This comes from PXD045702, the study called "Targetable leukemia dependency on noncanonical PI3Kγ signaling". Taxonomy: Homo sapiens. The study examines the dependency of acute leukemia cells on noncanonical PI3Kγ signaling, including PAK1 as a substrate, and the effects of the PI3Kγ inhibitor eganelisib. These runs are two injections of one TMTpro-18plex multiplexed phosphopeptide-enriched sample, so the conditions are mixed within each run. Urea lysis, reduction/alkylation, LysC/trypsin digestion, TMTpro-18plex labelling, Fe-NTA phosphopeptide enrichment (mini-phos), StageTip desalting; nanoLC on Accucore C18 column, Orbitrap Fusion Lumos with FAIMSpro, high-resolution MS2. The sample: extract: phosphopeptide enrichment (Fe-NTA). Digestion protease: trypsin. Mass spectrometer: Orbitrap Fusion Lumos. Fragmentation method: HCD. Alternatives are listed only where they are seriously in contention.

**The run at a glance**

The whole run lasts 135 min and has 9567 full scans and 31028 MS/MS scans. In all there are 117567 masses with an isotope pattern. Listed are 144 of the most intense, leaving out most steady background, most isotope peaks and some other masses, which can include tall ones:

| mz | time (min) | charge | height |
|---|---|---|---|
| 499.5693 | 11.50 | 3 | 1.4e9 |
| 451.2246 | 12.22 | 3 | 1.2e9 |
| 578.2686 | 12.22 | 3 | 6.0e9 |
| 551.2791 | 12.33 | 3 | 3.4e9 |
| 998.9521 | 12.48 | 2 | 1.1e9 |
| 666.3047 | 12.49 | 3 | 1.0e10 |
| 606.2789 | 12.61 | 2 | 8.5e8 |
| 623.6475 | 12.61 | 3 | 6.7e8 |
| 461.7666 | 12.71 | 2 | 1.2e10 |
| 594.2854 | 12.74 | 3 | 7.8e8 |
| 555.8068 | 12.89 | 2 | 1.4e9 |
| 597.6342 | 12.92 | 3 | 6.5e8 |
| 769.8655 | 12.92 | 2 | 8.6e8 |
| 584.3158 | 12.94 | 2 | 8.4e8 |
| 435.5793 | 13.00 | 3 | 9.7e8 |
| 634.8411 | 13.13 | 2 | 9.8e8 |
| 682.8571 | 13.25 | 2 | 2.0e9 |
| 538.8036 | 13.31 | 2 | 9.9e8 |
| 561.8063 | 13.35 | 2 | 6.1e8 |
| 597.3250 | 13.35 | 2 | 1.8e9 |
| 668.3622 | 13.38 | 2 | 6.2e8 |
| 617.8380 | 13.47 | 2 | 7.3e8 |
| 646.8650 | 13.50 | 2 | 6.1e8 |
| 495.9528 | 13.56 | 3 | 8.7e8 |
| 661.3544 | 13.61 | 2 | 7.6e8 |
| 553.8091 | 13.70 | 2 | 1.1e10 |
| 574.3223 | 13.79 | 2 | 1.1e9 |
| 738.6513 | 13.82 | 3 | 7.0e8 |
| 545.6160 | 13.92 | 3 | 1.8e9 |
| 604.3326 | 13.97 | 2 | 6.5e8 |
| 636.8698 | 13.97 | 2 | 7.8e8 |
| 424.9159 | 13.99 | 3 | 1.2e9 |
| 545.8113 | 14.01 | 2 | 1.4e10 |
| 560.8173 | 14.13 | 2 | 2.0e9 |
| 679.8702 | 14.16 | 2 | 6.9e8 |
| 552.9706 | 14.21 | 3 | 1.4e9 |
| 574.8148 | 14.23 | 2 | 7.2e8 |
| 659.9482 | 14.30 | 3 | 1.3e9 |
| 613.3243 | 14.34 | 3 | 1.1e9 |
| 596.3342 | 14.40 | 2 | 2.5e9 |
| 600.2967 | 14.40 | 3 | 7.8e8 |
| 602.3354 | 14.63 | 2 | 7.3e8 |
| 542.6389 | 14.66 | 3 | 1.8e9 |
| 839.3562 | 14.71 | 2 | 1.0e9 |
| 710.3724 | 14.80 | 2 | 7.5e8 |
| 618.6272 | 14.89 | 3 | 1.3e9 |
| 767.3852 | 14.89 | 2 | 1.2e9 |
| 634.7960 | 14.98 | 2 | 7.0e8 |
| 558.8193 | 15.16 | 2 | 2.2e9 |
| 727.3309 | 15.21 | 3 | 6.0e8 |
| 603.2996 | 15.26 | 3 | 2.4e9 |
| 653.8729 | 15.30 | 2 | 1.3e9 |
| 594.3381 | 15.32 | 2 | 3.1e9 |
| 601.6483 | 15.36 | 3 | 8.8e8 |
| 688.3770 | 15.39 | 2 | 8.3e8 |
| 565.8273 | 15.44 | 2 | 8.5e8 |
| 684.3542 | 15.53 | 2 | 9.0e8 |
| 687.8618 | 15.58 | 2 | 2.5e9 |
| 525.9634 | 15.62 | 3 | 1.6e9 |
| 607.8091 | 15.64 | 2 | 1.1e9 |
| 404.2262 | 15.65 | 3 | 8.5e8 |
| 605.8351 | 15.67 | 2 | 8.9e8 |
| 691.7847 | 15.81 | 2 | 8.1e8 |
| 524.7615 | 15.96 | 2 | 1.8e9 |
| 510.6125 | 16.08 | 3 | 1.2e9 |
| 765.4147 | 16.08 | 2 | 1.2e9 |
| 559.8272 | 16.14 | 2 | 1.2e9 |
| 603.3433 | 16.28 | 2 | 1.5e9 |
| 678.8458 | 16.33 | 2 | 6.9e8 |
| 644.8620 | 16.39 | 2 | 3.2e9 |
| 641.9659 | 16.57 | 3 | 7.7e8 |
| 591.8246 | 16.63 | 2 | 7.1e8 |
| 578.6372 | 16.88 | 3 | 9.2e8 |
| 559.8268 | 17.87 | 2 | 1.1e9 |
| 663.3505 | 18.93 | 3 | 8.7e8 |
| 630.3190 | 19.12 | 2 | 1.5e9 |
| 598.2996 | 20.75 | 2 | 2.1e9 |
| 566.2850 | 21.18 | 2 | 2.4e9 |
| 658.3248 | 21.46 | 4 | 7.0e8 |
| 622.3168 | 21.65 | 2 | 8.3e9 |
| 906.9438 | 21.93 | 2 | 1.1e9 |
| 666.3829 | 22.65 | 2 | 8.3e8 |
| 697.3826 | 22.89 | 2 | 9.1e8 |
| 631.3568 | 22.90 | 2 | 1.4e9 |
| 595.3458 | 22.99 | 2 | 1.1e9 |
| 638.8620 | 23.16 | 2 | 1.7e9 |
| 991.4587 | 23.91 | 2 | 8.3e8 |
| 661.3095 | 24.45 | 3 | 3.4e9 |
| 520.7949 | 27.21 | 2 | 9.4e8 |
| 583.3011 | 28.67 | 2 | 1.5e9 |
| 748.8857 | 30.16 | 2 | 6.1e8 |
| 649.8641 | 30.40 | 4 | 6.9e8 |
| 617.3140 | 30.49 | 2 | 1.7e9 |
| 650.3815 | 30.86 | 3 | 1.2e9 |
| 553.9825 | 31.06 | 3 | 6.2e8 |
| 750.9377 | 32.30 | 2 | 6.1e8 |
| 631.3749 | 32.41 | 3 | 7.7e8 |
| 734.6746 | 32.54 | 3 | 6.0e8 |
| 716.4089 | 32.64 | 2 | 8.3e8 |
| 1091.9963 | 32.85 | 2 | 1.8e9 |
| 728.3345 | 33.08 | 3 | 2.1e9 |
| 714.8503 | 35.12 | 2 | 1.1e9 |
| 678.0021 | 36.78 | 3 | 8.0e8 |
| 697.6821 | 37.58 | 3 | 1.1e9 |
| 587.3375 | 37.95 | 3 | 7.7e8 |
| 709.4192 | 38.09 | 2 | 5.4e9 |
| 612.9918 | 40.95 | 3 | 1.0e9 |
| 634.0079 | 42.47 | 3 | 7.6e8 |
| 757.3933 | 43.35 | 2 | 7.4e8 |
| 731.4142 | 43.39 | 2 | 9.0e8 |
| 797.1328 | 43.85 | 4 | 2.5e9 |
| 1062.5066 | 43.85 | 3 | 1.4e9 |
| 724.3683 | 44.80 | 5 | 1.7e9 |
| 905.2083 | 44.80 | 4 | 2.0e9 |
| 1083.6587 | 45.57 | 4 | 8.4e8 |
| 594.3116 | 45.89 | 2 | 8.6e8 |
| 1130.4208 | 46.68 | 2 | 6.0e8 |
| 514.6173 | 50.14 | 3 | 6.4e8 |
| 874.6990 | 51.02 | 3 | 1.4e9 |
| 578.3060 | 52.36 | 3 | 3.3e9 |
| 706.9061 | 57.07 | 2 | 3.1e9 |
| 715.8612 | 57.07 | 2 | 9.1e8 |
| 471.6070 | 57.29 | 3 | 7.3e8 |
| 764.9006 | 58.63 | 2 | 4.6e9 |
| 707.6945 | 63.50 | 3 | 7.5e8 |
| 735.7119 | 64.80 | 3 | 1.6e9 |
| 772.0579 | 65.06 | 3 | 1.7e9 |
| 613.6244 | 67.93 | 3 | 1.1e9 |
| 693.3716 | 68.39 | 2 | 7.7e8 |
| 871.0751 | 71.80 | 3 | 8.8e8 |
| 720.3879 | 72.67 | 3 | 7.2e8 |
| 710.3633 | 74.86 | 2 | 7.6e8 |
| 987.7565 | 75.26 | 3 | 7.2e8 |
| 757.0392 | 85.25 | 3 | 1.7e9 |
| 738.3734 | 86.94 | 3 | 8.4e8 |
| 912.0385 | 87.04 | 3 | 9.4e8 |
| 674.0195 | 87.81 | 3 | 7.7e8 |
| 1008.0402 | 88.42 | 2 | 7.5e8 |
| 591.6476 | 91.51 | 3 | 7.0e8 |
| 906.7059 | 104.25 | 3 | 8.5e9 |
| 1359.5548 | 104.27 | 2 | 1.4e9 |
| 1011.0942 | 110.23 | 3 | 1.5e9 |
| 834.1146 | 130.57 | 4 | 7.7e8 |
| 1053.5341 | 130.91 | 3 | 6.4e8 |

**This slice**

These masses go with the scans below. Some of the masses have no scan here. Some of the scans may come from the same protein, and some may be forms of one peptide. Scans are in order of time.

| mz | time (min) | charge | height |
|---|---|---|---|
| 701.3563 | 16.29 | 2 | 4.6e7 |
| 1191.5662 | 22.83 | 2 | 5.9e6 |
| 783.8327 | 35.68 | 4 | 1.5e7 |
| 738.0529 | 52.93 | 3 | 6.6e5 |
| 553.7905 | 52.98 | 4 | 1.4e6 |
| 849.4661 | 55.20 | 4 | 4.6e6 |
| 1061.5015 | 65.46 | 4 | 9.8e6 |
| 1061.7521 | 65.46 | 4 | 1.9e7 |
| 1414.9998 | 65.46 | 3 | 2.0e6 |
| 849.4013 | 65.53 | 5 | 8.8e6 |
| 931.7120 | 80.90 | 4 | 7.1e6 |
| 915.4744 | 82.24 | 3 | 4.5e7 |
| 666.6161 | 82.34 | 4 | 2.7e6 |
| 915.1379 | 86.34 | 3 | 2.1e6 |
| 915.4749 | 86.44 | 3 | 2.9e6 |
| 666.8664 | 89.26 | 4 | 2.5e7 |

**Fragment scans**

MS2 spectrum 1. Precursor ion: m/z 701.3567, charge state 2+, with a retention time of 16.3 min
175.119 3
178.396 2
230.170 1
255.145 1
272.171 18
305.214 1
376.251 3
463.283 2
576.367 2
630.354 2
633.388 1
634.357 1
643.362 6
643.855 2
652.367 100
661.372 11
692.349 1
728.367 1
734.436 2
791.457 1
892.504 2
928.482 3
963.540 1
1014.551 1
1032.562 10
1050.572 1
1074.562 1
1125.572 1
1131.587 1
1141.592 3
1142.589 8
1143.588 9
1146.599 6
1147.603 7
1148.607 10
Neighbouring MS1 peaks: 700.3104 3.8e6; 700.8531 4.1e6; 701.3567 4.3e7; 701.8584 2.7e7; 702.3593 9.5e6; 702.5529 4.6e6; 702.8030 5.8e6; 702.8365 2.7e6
Peak identities:
y1+	175.119
y2-NH3+	255.145
y2+	272.171
whole tag	305.214
b1+	376.251
b2+	463.283
b3+	576.367
b4+	633.388
precursor-H3PO4++	652.367
precursor-H2O++	692.349
y8-H3PO4+	728.367
b5+	734.436
b6+	791.457
b7+	892.504
y10-H3PO4+	928.482
b8+	963.540
b9-H3PO4+	1032.562
ID: [TMTpro]-ASLGTGTAS[Phospho]PR
Posterior probability: 99%

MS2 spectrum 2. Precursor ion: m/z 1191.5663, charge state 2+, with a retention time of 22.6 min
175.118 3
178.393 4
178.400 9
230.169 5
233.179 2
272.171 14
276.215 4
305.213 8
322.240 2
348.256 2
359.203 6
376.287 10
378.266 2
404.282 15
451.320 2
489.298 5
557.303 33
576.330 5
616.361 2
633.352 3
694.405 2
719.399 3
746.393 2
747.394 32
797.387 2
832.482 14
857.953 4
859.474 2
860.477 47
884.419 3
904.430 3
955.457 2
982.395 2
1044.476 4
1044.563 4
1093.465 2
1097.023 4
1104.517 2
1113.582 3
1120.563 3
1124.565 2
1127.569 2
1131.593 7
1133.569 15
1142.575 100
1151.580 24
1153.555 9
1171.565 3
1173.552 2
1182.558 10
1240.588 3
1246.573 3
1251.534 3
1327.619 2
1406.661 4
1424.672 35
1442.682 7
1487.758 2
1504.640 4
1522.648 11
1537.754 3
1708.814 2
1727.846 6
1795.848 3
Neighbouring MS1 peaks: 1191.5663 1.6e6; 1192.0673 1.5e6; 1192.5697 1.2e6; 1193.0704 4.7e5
Peak identities:
y1+	175.118
y2+	272.171
whole tag	305.213
y3+	359.203
b2+	489.298
y5+	557.303
b3+	576.330
b4+	633.352
a5+	719.399
b5+	747.394
y9-H3PO4+	797.387
a6+	832.482
b6+	860.477
y10-H3PO4+	884.419
y11-H3PO4+	955.457
y10+	982.395
b8+	1044.563
b9-H2O+	1113.582
b9+	1131.593
precursor-H3PO4++	1142.575
y13-H3PO4+	1153.555
precursor-H2O++	1182.558
y14-H3PO4+	1240.588
y13+	1251.534
y15-H3PO4+	1327.619
y16-H3PO4+	1424.672
b13+	1487.758
y16-H2O+	1504.640
y16+	1522.648
y17-H3PO4+	1537.754
y19-H3PO4+	1708.814
b17-H3PO4+	1727.846
y20-H3PO4+	1795.848
ID: [TMTpro]-PSSGNIPSSPTASGGGS[Phospho]PTSPR
Posterior probability: 99%

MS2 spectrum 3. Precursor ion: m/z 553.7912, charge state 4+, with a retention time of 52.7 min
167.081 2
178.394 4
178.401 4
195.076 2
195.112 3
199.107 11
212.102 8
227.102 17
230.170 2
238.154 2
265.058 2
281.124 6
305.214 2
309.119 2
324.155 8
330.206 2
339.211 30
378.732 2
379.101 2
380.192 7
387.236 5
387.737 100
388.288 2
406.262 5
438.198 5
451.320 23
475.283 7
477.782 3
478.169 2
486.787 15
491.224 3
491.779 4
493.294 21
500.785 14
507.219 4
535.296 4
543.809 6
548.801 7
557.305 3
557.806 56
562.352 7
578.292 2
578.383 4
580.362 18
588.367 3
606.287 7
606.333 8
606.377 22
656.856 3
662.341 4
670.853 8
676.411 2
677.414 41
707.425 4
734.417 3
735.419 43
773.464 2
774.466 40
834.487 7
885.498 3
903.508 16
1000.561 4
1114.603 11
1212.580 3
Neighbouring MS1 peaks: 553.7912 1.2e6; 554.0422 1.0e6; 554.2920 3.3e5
Peak identities:
internal PP	195.112
internal PE-CO	199.107
internal PN	212.102
internal PE	227.102
internal S[Phospho]P	265.058
whole tag	305.214
internal PEP	324.155
y3-H2O++	330.206
y3++	339.211
y4-H2O++	378.732
internal S[Phospho]PN	379.101
y4++	387.737
b1+	406.262
internal PNPE	438.198
y1+	451.320
b2-H2O+	475.283
internal VS[Phospho]PN	478.169
y6-H2O++	491.779
b2+	493.294
y6++	500.785
y7-H2O++	548.801
y7++	557.806
y2-H2O+	562.352
a3+	578.383
y2+	580.362
b3-H2O+	588.367
y8++	606.333
b3+	606.377
y3+	677.414
a4+	707.425
b4+	735.419
y4+	774.466
b5+	834.487
y5-H2O+	885.498
y5+	903.508
y6+	1000.561
y7+	1114.603
b8+	1212.580
ID: [TMTpro]-TSLEVS[Phospho]PNPEPPEK[TMTpro]
Posterior probability: 99%

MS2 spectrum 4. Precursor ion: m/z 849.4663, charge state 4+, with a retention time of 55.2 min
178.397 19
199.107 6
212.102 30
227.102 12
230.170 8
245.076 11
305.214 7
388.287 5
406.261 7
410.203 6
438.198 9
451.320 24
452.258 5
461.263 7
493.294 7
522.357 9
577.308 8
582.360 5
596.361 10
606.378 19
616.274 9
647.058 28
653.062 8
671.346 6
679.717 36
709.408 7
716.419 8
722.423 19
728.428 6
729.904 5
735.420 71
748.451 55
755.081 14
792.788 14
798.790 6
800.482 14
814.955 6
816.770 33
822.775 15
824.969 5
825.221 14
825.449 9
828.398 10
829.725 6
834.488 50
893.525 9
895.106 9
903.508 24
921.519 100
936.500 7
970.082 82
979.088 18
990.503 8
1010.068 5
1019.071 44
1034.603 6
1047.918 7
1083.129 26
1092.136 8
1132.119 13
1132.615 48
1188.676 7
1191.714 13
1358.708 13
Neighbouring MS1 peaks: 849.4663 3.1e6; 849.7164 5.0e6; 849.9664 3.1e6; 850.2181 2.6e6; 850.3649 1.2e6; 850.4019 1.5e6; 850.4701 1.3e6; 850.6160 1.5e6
Relative to scan 3, the neutral mass is about 1182.70 Da heavier. Recurring here: scan 3's b1+, b2+, b3+, b4+, b5+ and y1+.
Peak identities:
internal PE-CO	199.107
internal PN	212.102
internal PE	227.102
whole tag	305.214
b1+	406.261
internal PNPE	438.198
y1+	451.320
b2+	493.294
y2+	522.357
b3+	606.378
y12+++	679.717
b4+	735.420
y4+	748.451
y14+++	755.081
precursor-H3PO4++++	824.969
precursor-H3PO4++++ 13C	825.221
y16+++	825.449
b5+	834.488
a6+	893.525
b6-H2O+	903.508
b6+	921.519
y12-H3PO4++	970.082
y12-H2O++	1010.068
y12++	1019.071
y13-H3PO4++	1034.603
y14-H3PO4++	1083.129
y14++	1132.119
b8+	1132.615
y16-H3PO4++	1188.676
b10+	1358.708
ID: [TMTpro]-TSLEVSPNPEPPEK[TMTpro]PVRT[Phospho]PEAK[TMTpro]
Posterior probability: 99%

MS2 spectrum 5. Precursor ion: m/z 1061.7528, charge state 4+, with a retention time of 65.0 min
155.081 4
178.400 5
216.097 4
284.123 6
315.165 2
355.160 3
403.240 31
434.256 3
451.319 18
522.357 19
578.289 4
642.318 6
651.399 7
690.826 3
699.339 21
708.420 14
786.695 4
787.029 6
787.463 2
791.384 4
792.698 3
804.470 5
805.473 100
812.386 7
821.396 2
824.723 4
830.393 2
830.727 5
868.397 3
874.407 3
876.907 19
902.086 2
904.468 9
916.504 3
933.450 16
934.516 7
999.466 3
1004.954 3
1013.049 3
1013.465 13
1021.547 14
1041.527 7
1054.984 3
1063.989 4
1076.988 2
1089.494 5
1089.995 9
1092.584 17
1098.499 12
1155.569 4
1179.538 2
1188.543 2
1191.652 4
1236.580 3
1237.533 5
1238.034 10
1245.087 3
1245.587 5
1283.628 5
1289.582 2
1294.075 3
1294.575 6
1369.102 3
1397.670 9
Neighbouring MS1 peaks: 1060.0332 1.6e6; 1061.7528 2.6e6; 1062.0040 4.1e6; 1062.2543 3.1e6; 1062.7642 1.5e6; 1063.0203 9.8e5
Peak identities:
internal PG	155.081
internal SQ	216.097
internal EPG	284.123
internal SQV	315.165
internal PGEA	355.160
y5++	403.240
b1+	434.256
y1+	451.319
y2+	522.357
b7++	578.289
b8++	642.318
y3+	651.399
b9-NH3++	690.826
b9++	699.339
y4+	708.420
y5-H2O+	787.463
b4+	791.384
y5+	805.473
b11++	812.386
b12-NH3++	868.397
b12++	876.907
b5+	904.468
y6-H2O+	916.504
b13++	933.450
y6+	934.516
b14-NH3++	1004.954
b14++	1013.465
y7+	1021.547
b6+	1041.527
b15-H2O++	1054.984
b15++	1063.989
y8+	1092.584
b16-H3PO4++	1098.499
b7+	1155.569
y9+	1191.652
b18-H2O++	1237.533
b18-NH3++	1238.034
b8+	1283.628
b19-H2O++	1294.075
b19-NH3++	1294.575
b9+	1397.670
ID: [TMTpro]-ENENIHNQNPEELC[Carbamidomethyl]TS[Phospho]PTLMTSQVASEPGEAK[TMTpro] selected as M+1
Posterior probability: 80%
Competing matches: [TMTpro]-ENENIHNQNPEELC[Carbamidomethyl]TSPTLMTS[Phospho]QVASEPGEAK[TMTpro] selected as M+1 (confidence 5%)

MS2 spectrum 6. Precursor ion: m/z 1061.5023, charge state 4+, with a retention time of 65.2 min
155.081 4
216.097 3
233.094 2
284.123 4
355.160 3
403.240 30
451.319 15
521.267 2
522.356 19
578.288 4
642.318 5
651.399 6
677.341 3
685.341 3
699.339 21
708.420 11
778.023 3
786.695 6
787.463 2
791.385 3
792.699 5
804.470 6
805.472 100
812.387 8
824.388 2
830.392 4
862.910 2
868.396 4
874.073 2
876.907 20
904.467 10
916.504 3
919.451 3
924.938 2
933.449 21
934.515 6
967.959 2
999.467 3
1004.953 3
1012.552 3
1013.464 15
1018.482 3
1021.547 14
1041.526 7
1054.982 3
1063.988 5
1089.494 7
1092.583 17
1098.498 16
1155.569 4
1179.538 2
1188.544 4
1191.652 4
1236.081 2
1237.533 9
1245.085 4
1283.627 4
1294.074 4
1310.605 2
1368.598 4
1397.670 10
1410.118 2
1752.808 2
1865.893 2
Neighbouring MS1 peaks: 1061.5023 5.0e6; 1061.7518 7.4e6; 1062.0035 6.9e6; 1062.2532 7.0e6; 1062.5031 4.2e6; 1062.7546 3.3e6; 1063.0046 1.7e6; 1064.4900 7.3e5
Peak identities:
internal PG	155.081
internal SQ	216.097
internal MT	233.094
internal EPG	284.123
internal PGEA	355.160
y5++	403.240
y1+	451.319
b6++	521.267
y2+	522.356
b7++	578.288
b8++	642.318
y3+	651.399
b3+	677.341
b9++	699.339
y4+	708.420
y5-H2O+	787.463
b4+	791.385
y5+	805.472
b11++	812.387
b12-NH3++	868.396
b12++	876.907
b5+	904.467
y6-H2O+	916.504
b13-NH3++	924.938
b13++	933.449
y6+	934.515
b14-NH3++	1004.953
b14++	1013.464
y7+	1021.547
b6+	1041.526
b15-H2O++	1054.982
b15++	1063.988
y8+	1092.583
b16-H3PO4++	1098.498
b7+	1155.569
y9+	1191.652
b18-H2O++	1237.533
b8+	1283.627
b19-H2O++	1294.074
y21++	1310.605
b20++	1368.598
b9+	1397.670
b21-H2O++	1410.118
b12+	1752.808
b13+	1865.893
ID: [TMTpro]-ENENIHNQNPEELC[Carbamidomethyl]TS[Phospho]PTLMTSQVASEPGEAK[TMTpro]
Posterior probability: 90%

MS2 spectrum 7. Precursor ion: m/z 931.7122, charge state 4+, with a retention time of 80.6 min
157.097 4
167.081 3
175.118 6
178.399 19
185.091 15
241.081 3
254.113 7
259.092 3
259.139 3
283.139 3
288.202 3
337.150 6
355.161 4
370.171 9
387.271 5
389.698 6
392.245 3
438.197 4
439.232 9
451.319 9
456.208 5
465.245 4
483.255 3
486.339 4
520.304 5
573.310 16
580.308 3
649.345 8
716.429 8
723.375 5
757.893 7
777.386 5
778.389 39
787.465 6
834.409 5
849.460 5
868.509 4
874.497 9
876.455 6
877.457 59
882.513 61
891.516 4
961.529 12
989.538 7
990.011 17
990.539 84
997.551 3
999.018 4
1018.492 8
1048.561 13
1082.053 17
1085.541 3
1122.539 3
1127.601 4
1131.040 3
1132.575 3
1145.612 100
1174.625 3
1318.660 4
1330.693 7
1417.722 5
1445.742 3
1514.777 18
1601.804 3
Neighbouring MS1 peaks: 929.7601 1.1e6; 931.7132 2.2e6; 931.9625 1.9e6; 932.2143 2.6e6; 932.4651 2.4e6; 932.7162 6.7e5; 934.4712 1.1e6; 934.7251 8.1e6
Peak identities:
internal PS-CO	157.097
internal PS-H2O	167.081
y1+	175.118
internal PS	185.091
internal EE-H2O	241.081
internal EE	259.092
internal GQP	283.139
y2+	288.202
internal PSGQ	370.171
y3+	387.271
b1+	392.245
internal PGGALS	483.255
y4+	486.339
b2+	520.304
y11++	573.310
b3+	649.345
y6+	716.429
y15++	757.893
b4+	778.389
y7+	787.465
a5+	849.460
y8+	874.497
b5+	877.457
y9+	961.529
y21-H2O++	990.011
b6+	990.539
y21++	999.018
y10+	1048.561
y23-H3PO4++	1082.053
y11-H2O+	1127.601
y23++	1131.040
y24-H3PO4++	1132.575
y11+	1145.612
b8+	1174.625
y28-H3PO4++	1318.660
y13+	1330.693
y14+	1417.722
b11-H2O+	1445.742
y15+	1514.777
y16+	1601.804
ID: [TMTpro]-SQEEVLPSSTTPS[Phospho]PGGALSPSGQPSSSATEVVLR
Posterior probability: 65%
Competing matches: [TMTpro]-SQEEVLPSSTTPSPGGALS[Phospho]PSGQPSSSATEVVLR (confidence 20%); [TMTpro]-SQEEVLPSSTT[Phospho]PSPGGALSPSGQPSSSATEVVLR (confidence 5%)

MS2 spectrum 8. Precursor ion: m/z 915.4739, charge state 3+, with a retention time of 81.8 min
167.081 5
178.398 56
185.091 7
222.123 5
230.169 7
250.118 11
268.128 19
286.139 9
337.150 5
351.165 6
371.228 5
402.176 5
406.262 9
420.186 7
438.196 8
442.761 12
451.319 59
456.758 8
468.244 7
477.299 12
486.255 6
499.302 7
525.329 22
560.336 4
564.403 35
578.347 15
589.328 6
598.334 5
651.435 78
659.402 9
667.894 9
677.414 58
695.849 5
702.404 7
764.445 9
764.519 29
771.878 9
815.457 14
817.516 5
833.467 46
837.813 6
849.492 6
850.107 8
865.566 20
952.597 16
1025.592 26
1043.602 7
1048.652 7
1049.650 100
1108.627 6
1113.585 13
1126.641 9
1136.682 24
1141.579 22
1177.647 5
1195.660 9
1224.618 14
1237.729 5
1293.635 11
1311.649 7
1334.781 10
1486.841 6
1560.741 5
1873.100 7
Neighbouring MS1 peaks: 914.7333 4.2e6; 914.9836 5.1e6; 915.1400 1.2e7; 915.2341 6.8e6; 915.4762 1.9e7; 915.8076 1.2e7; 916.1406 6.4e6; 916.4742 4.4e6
Peak identities:
internal SP-H2O	167.081
internal SP	185.091
internal PTS-H2O	268.128
internal PTS	286.139
b1+	406.262
y1+	451.319
b2+	477.299
internal PSTLS	486.255
y7++	525.329
b3-H2O+	560.336
y2+	564.403
b3+	578.347
y3+	651.435
b4-H2O+	659.402
y10++	667.894
b4+	677.414
y11-H3PO4++	702.404
b5+	764.445
y4+	764.519
b6-H3PO4+	833.467
y5+	865.566
y6+	952.597
b8-H3PO4+	1043.602
y7+	1049.650
a8+	1113.585
y8+	1136.682
b8+	1141.579
b9-H2O+	1224.618
y9+	1237.729
b10-H3PO4+	1311.649
y10+	1334.781
ID: [TMTpro]-TATVSS[Phospho]PLTS[Phospho]PTSPSTLSLK[TMTpro] selected as M+1
Posterior probability: 90%
Competing matches: [TMTpro]-TATVSS[Phospho]PLT[Phospho]SPTSPSTLSLK[TMTpro] selected as M+1 (confidence 10%)

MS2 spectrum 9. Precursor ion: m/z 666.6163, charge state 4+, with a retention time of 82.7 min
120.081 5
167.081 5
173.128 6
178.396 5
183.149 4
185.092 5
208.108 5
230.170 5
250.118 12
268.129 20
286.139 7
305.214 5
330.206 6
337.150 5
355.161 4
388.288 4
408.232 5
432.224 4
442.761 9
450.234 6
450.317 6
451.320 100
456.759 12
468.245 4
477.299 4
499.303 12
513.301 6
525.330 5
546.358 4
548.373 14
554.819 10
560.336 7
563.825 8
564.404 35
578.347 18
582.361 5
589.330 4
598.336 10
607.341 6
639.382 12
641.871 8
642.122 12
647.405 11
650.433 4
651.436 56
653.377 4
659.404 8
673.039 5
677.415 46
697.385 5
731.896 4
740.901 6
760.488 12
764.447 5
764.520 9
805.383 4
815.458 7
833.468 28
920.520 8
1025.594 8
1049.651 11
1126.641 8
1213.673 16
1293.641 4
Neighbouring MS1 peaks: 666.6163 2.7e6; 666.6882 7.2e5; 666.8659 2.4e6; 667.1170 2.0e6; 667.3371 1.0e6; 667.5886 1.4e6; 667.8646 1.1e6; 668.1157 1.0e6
Peak identities:
internal SP-H2O	167.081
internal SP	185.092
internal TSP-H2O	268.129
internal TSP	286.139
whole tag	305.214
y1+	451.320
b2+	477.299
y7++	525.330
b3-H2O+	560.336
y2+	564.404
b3+	578.347
precursor-H3PO4++++	642.122
y3+	651.436
b4-H2O+	659.404
b4+	677.415
b5+	764.447
y4+	764.520
b6-H3PO4+	833.468
y7+	1049.651
ID: [TMTpro]-TATVSS[Phospho]PLTSPTSPSTLSLK[TMTpro]
Posterior probability: 70%
Competing matches: [TMTpro]-TATVSSPLTS[Phospho]PTSPSTLSLK[TMTpro] (confidence 15%); [TMTpro]-TATVSSPLTSPTS[Phospho]PSTLSLK[TMTpro] (confidence 10%)

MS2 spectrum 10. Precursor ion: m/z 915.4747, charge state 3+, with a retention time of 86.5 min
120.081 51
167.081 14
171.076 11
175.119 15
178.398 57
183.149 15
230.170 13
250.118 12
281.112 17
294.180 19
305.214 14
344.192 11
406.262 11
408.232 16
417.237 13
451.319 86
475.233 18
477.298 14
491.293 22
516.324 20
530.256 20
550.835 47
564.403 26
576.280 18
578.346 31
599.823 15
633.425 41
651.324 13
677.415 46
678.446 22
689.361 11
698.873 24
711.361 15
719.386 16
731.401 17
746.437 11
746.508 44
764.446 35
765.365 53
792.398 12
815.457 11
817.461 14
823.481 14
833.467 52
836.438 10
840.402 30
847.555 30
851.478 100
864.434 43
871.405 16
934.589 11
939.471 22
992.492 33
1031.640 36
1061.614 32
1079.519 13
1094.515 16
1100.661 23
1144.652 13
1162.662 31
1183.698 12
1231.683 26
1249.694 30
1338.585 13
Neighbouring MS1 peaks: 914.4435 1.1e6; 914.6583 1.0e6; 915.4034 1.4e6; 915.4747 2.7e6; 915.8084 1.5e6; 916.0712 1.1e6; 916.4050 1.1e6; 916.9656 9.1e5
Peak identities:
whole tag	305.214
b1+	406.262
y1+	451.319
b2+	477.298
y7-H3PO4++	516.324
y2+	564.403
b3+	578.346
y8-H3PO4++	599.823
y3-H3PO4+	633.425
b4+	677.415
y10-H3PO4++	698.873
y3+	731.401
b5-H2O+	746.437
y4-H3PO4+	746.508
b5+	764.446
a6+	823.481
b6-H2O+	833.467
y5-H3PO4+	847.555
b6+	851.478
y6-H3PO4+	934.589
y7-H3PO4+	1031.640
b8+	1061.614
b9-H2O+	1144.652
b9+	1162.662
b10-H2O+	1231.683
b10+	1249.694
ID: [TMTpro]-TATVSSPLTSPTS[Phospho]PSTLS[Phospho]LK[TMTpro] selected as M+1
Posterior probability: 95%

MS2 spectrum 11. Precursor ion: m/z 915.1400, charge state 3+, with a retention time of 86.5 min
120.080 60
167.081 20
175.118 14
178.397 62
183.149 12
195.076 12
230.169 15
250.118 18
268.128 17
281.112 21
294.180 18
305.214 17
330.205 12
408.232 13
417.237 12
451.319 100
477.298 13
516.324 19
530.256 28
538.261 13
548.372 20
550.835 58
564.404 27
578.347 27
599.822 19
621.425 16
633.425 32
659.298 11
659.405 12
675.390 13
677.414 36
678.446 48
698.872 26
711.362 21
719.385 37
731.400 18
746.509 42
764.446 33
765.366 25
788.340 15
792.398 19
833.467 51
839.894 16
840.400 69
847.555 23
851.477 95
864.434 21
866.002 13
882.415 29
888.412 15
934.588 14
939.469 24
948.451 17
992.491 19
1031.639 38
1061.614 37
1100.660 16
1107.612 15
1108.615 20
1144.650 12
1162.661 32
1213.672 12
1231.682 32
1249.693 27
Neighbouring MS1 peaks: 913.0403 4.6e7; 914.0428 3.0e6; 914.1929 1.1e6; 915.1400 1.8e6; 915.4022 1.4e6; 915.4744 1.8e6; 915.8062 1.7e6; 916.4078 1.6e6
Peak identities:
whole tag	305.214
y1+	451.319
b2+	477.298
y7-H3PO4++	516.324
y2+	564.404
b3+	578.347
y8-H3PO4++	599.822
y3-H3PO4+	633.425
b4-H2O+	659.405
b4+	677.414
y10-H3PO4++	698.872
y3+	731.400
y4-H3PO4+	746.509
b5+	764.446
b6-H2O+	833.467
y5-H3PO4+	847.555
b6+	851.477
y6-H3PO4+	934.588
y7-H3PO4+	1031.639
b8+	1061.614
b9-H2O+	1144.650
b9+	1162.661
b10-H2O+	1231.682
b10+	1249.693
ID: [TMTpro]-TATVSSPLTSPTS[Phospho]PSTLS[Phospho]LK[TMTpro]
Posterior probability: 95%

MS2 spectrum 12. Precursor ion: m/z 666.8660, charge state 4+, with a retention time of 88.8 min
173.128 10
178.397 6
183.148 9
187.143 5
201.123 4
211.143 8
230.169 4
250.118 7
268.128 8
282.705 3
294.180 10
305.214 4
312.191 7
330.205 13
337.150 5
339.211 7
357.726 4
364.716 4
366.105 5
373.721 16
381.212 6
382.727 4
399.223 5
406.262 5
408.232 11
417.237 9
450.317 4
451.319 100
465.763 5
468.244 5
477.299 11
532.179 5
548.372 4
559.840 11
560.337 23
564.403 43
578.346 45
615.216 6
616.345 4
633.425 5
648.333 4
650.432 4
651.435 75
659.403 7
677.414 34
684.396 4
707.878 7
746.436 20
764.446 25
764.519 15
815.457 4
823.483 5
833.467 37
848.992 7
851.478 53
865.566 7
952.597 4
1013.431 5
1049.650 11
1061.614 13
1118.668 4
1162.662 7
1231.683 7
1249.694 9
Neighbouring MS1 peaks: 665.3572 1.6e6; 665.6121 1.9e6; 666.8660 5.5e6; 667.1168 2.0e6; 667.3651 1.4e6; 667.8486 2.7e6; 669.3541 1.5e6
Peak identities:
internal TV-CO	173.128
internal PL-CO	183.148
internal TV	201.123
internal PL	211.143
y2++	282.705
internal PLT-H2O	294.180
whole tag	305.214
internal PLT	312.191
internal PTS[Phospho]	366.105
internal SPLT	399.223
b1+	406.262
y1+	451.319
b2+	477.299
y8-H3PO4++	559.840
b3-H2O+	560.337
y2+	564.403
b3+	578.346
y3-H2O+	633.425
y3+	651.435
b4-H2O+	659.403
b4+	677.414
y10++	707.878
b5-H2O+	746.436
b5+	764.446
y4+	764.519
a6+	823.483
b6-H2O+	833.467
b6+	851.478
y5+	865.566
y6+	952.597
y7+	1049.650
b8+	1061.614
y8-H3PO4+	1118.668
b9+	1162.662
b10-H2O+	1231.683
b10+	1249.694
ID: [TMTpro]-TATVSSPLTSPTS[Phospho]PSTLSLK[TMTpro] selected as M+1
Posterior probability: 95%

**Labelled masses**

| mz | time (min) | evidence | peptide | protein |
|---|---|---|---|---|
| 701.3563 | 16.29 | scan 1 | [TMTpro]-ASLGTGTAS[Phospho]PR | BIN2 |
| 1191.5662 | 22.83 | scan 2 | [TMTpro]-PSSGNIPSSPTASGGGS[Phospho]PTSPR | BIN2 |
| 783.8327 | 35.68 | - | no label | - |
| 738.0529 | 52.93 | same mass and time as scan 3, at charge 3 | [TMTpro]-TSLEVS[Phospho]PNPEPPEK[TMTpro] | BIN2 |
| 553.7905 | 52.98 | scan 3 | [TMTpro]-TSLEVS[Phospho]PNPEPPEK[TMTpro] | BIN2 |
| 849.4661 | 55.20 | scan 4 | [TMTpro]-TSLEVSPNPEPPEK[TMTpro]PVRT[Phospho]PEAK[TMTpro] | BIN2 |
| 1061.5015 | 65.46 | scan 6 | [TMTpro]-ENENIHNQNPEELC[Carbamidomethyl]TS[Phospho]PTLMTSQVASEPGEAK[TMTpro] | BIN2 |
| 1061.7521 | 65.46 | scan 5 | [TMTpro]-ENENIHNQNPEELC[Carbamidomethyl]TS[Phospho]PTLMTSQVASEPGEAK[TMTpro] selected as M+1 (site uncertain) | BIN2 |
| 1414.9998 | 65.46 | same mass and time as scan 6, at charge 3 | [TMTpro]-ENENIHNQNPEELC[Carbamidomethyl]TS[Phospho]PTLMTSQVASEPGEAK[TMTpro] | BIN2 |
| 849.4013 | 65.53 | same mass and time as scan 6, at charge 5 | [TMTpro]-ENENIHNQNPEELC[Carbamidomethyl]TS[Phospho]PTLMTSQVASEPGEAK[TMTpro] | BIN2 |
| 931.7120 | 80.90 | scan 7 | [TMTpro]-SQEEVLPSSTTPS[Phospho]PGGALSPSGQPSSSATEVVLR (site uncertain) | BIN2 |
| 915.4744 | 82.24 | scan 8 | [TMTpro]-TATVSS[Phospho]PLTS[Phospho]PTSPSTLSLK[TMTpro] selected as M+1 (site uncertain) | BIN2 |
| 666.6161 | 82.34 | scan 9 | [TMTpro]-TATVSS[Phospho]PLTSPTSPSTLSLK[TMTpro] (site uncertain) | BIN2 |
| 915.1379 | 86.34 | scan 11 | [TMTpro]-TATVSSPLTSPTS[Phospho]PSTLS[Phospho]LK[TMTpro] | BIN2 |
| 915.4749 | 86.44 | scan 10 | [TMTpro]-TATVSSPLTSPTS[Phospho]PSTLS[Phospho]LK[TMTpro] selected as M+1 | BIN2 |
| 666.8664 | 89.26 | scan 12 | [TMTpro]-TATVSSPLTSPTS[Phospho]PSTLSLK[TMTpro] selected as M+1 | BIN2 |

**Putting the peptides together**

- Scans 1, 2, 3, 4, 5, 6, 7, 8, 9, 10, 11 and 12: 7 peptides of Bridging integrator 2 (BIN2, Q9UBW5). These scans cover residues 268-287, 357-390 and 428-514 of its 565 residues.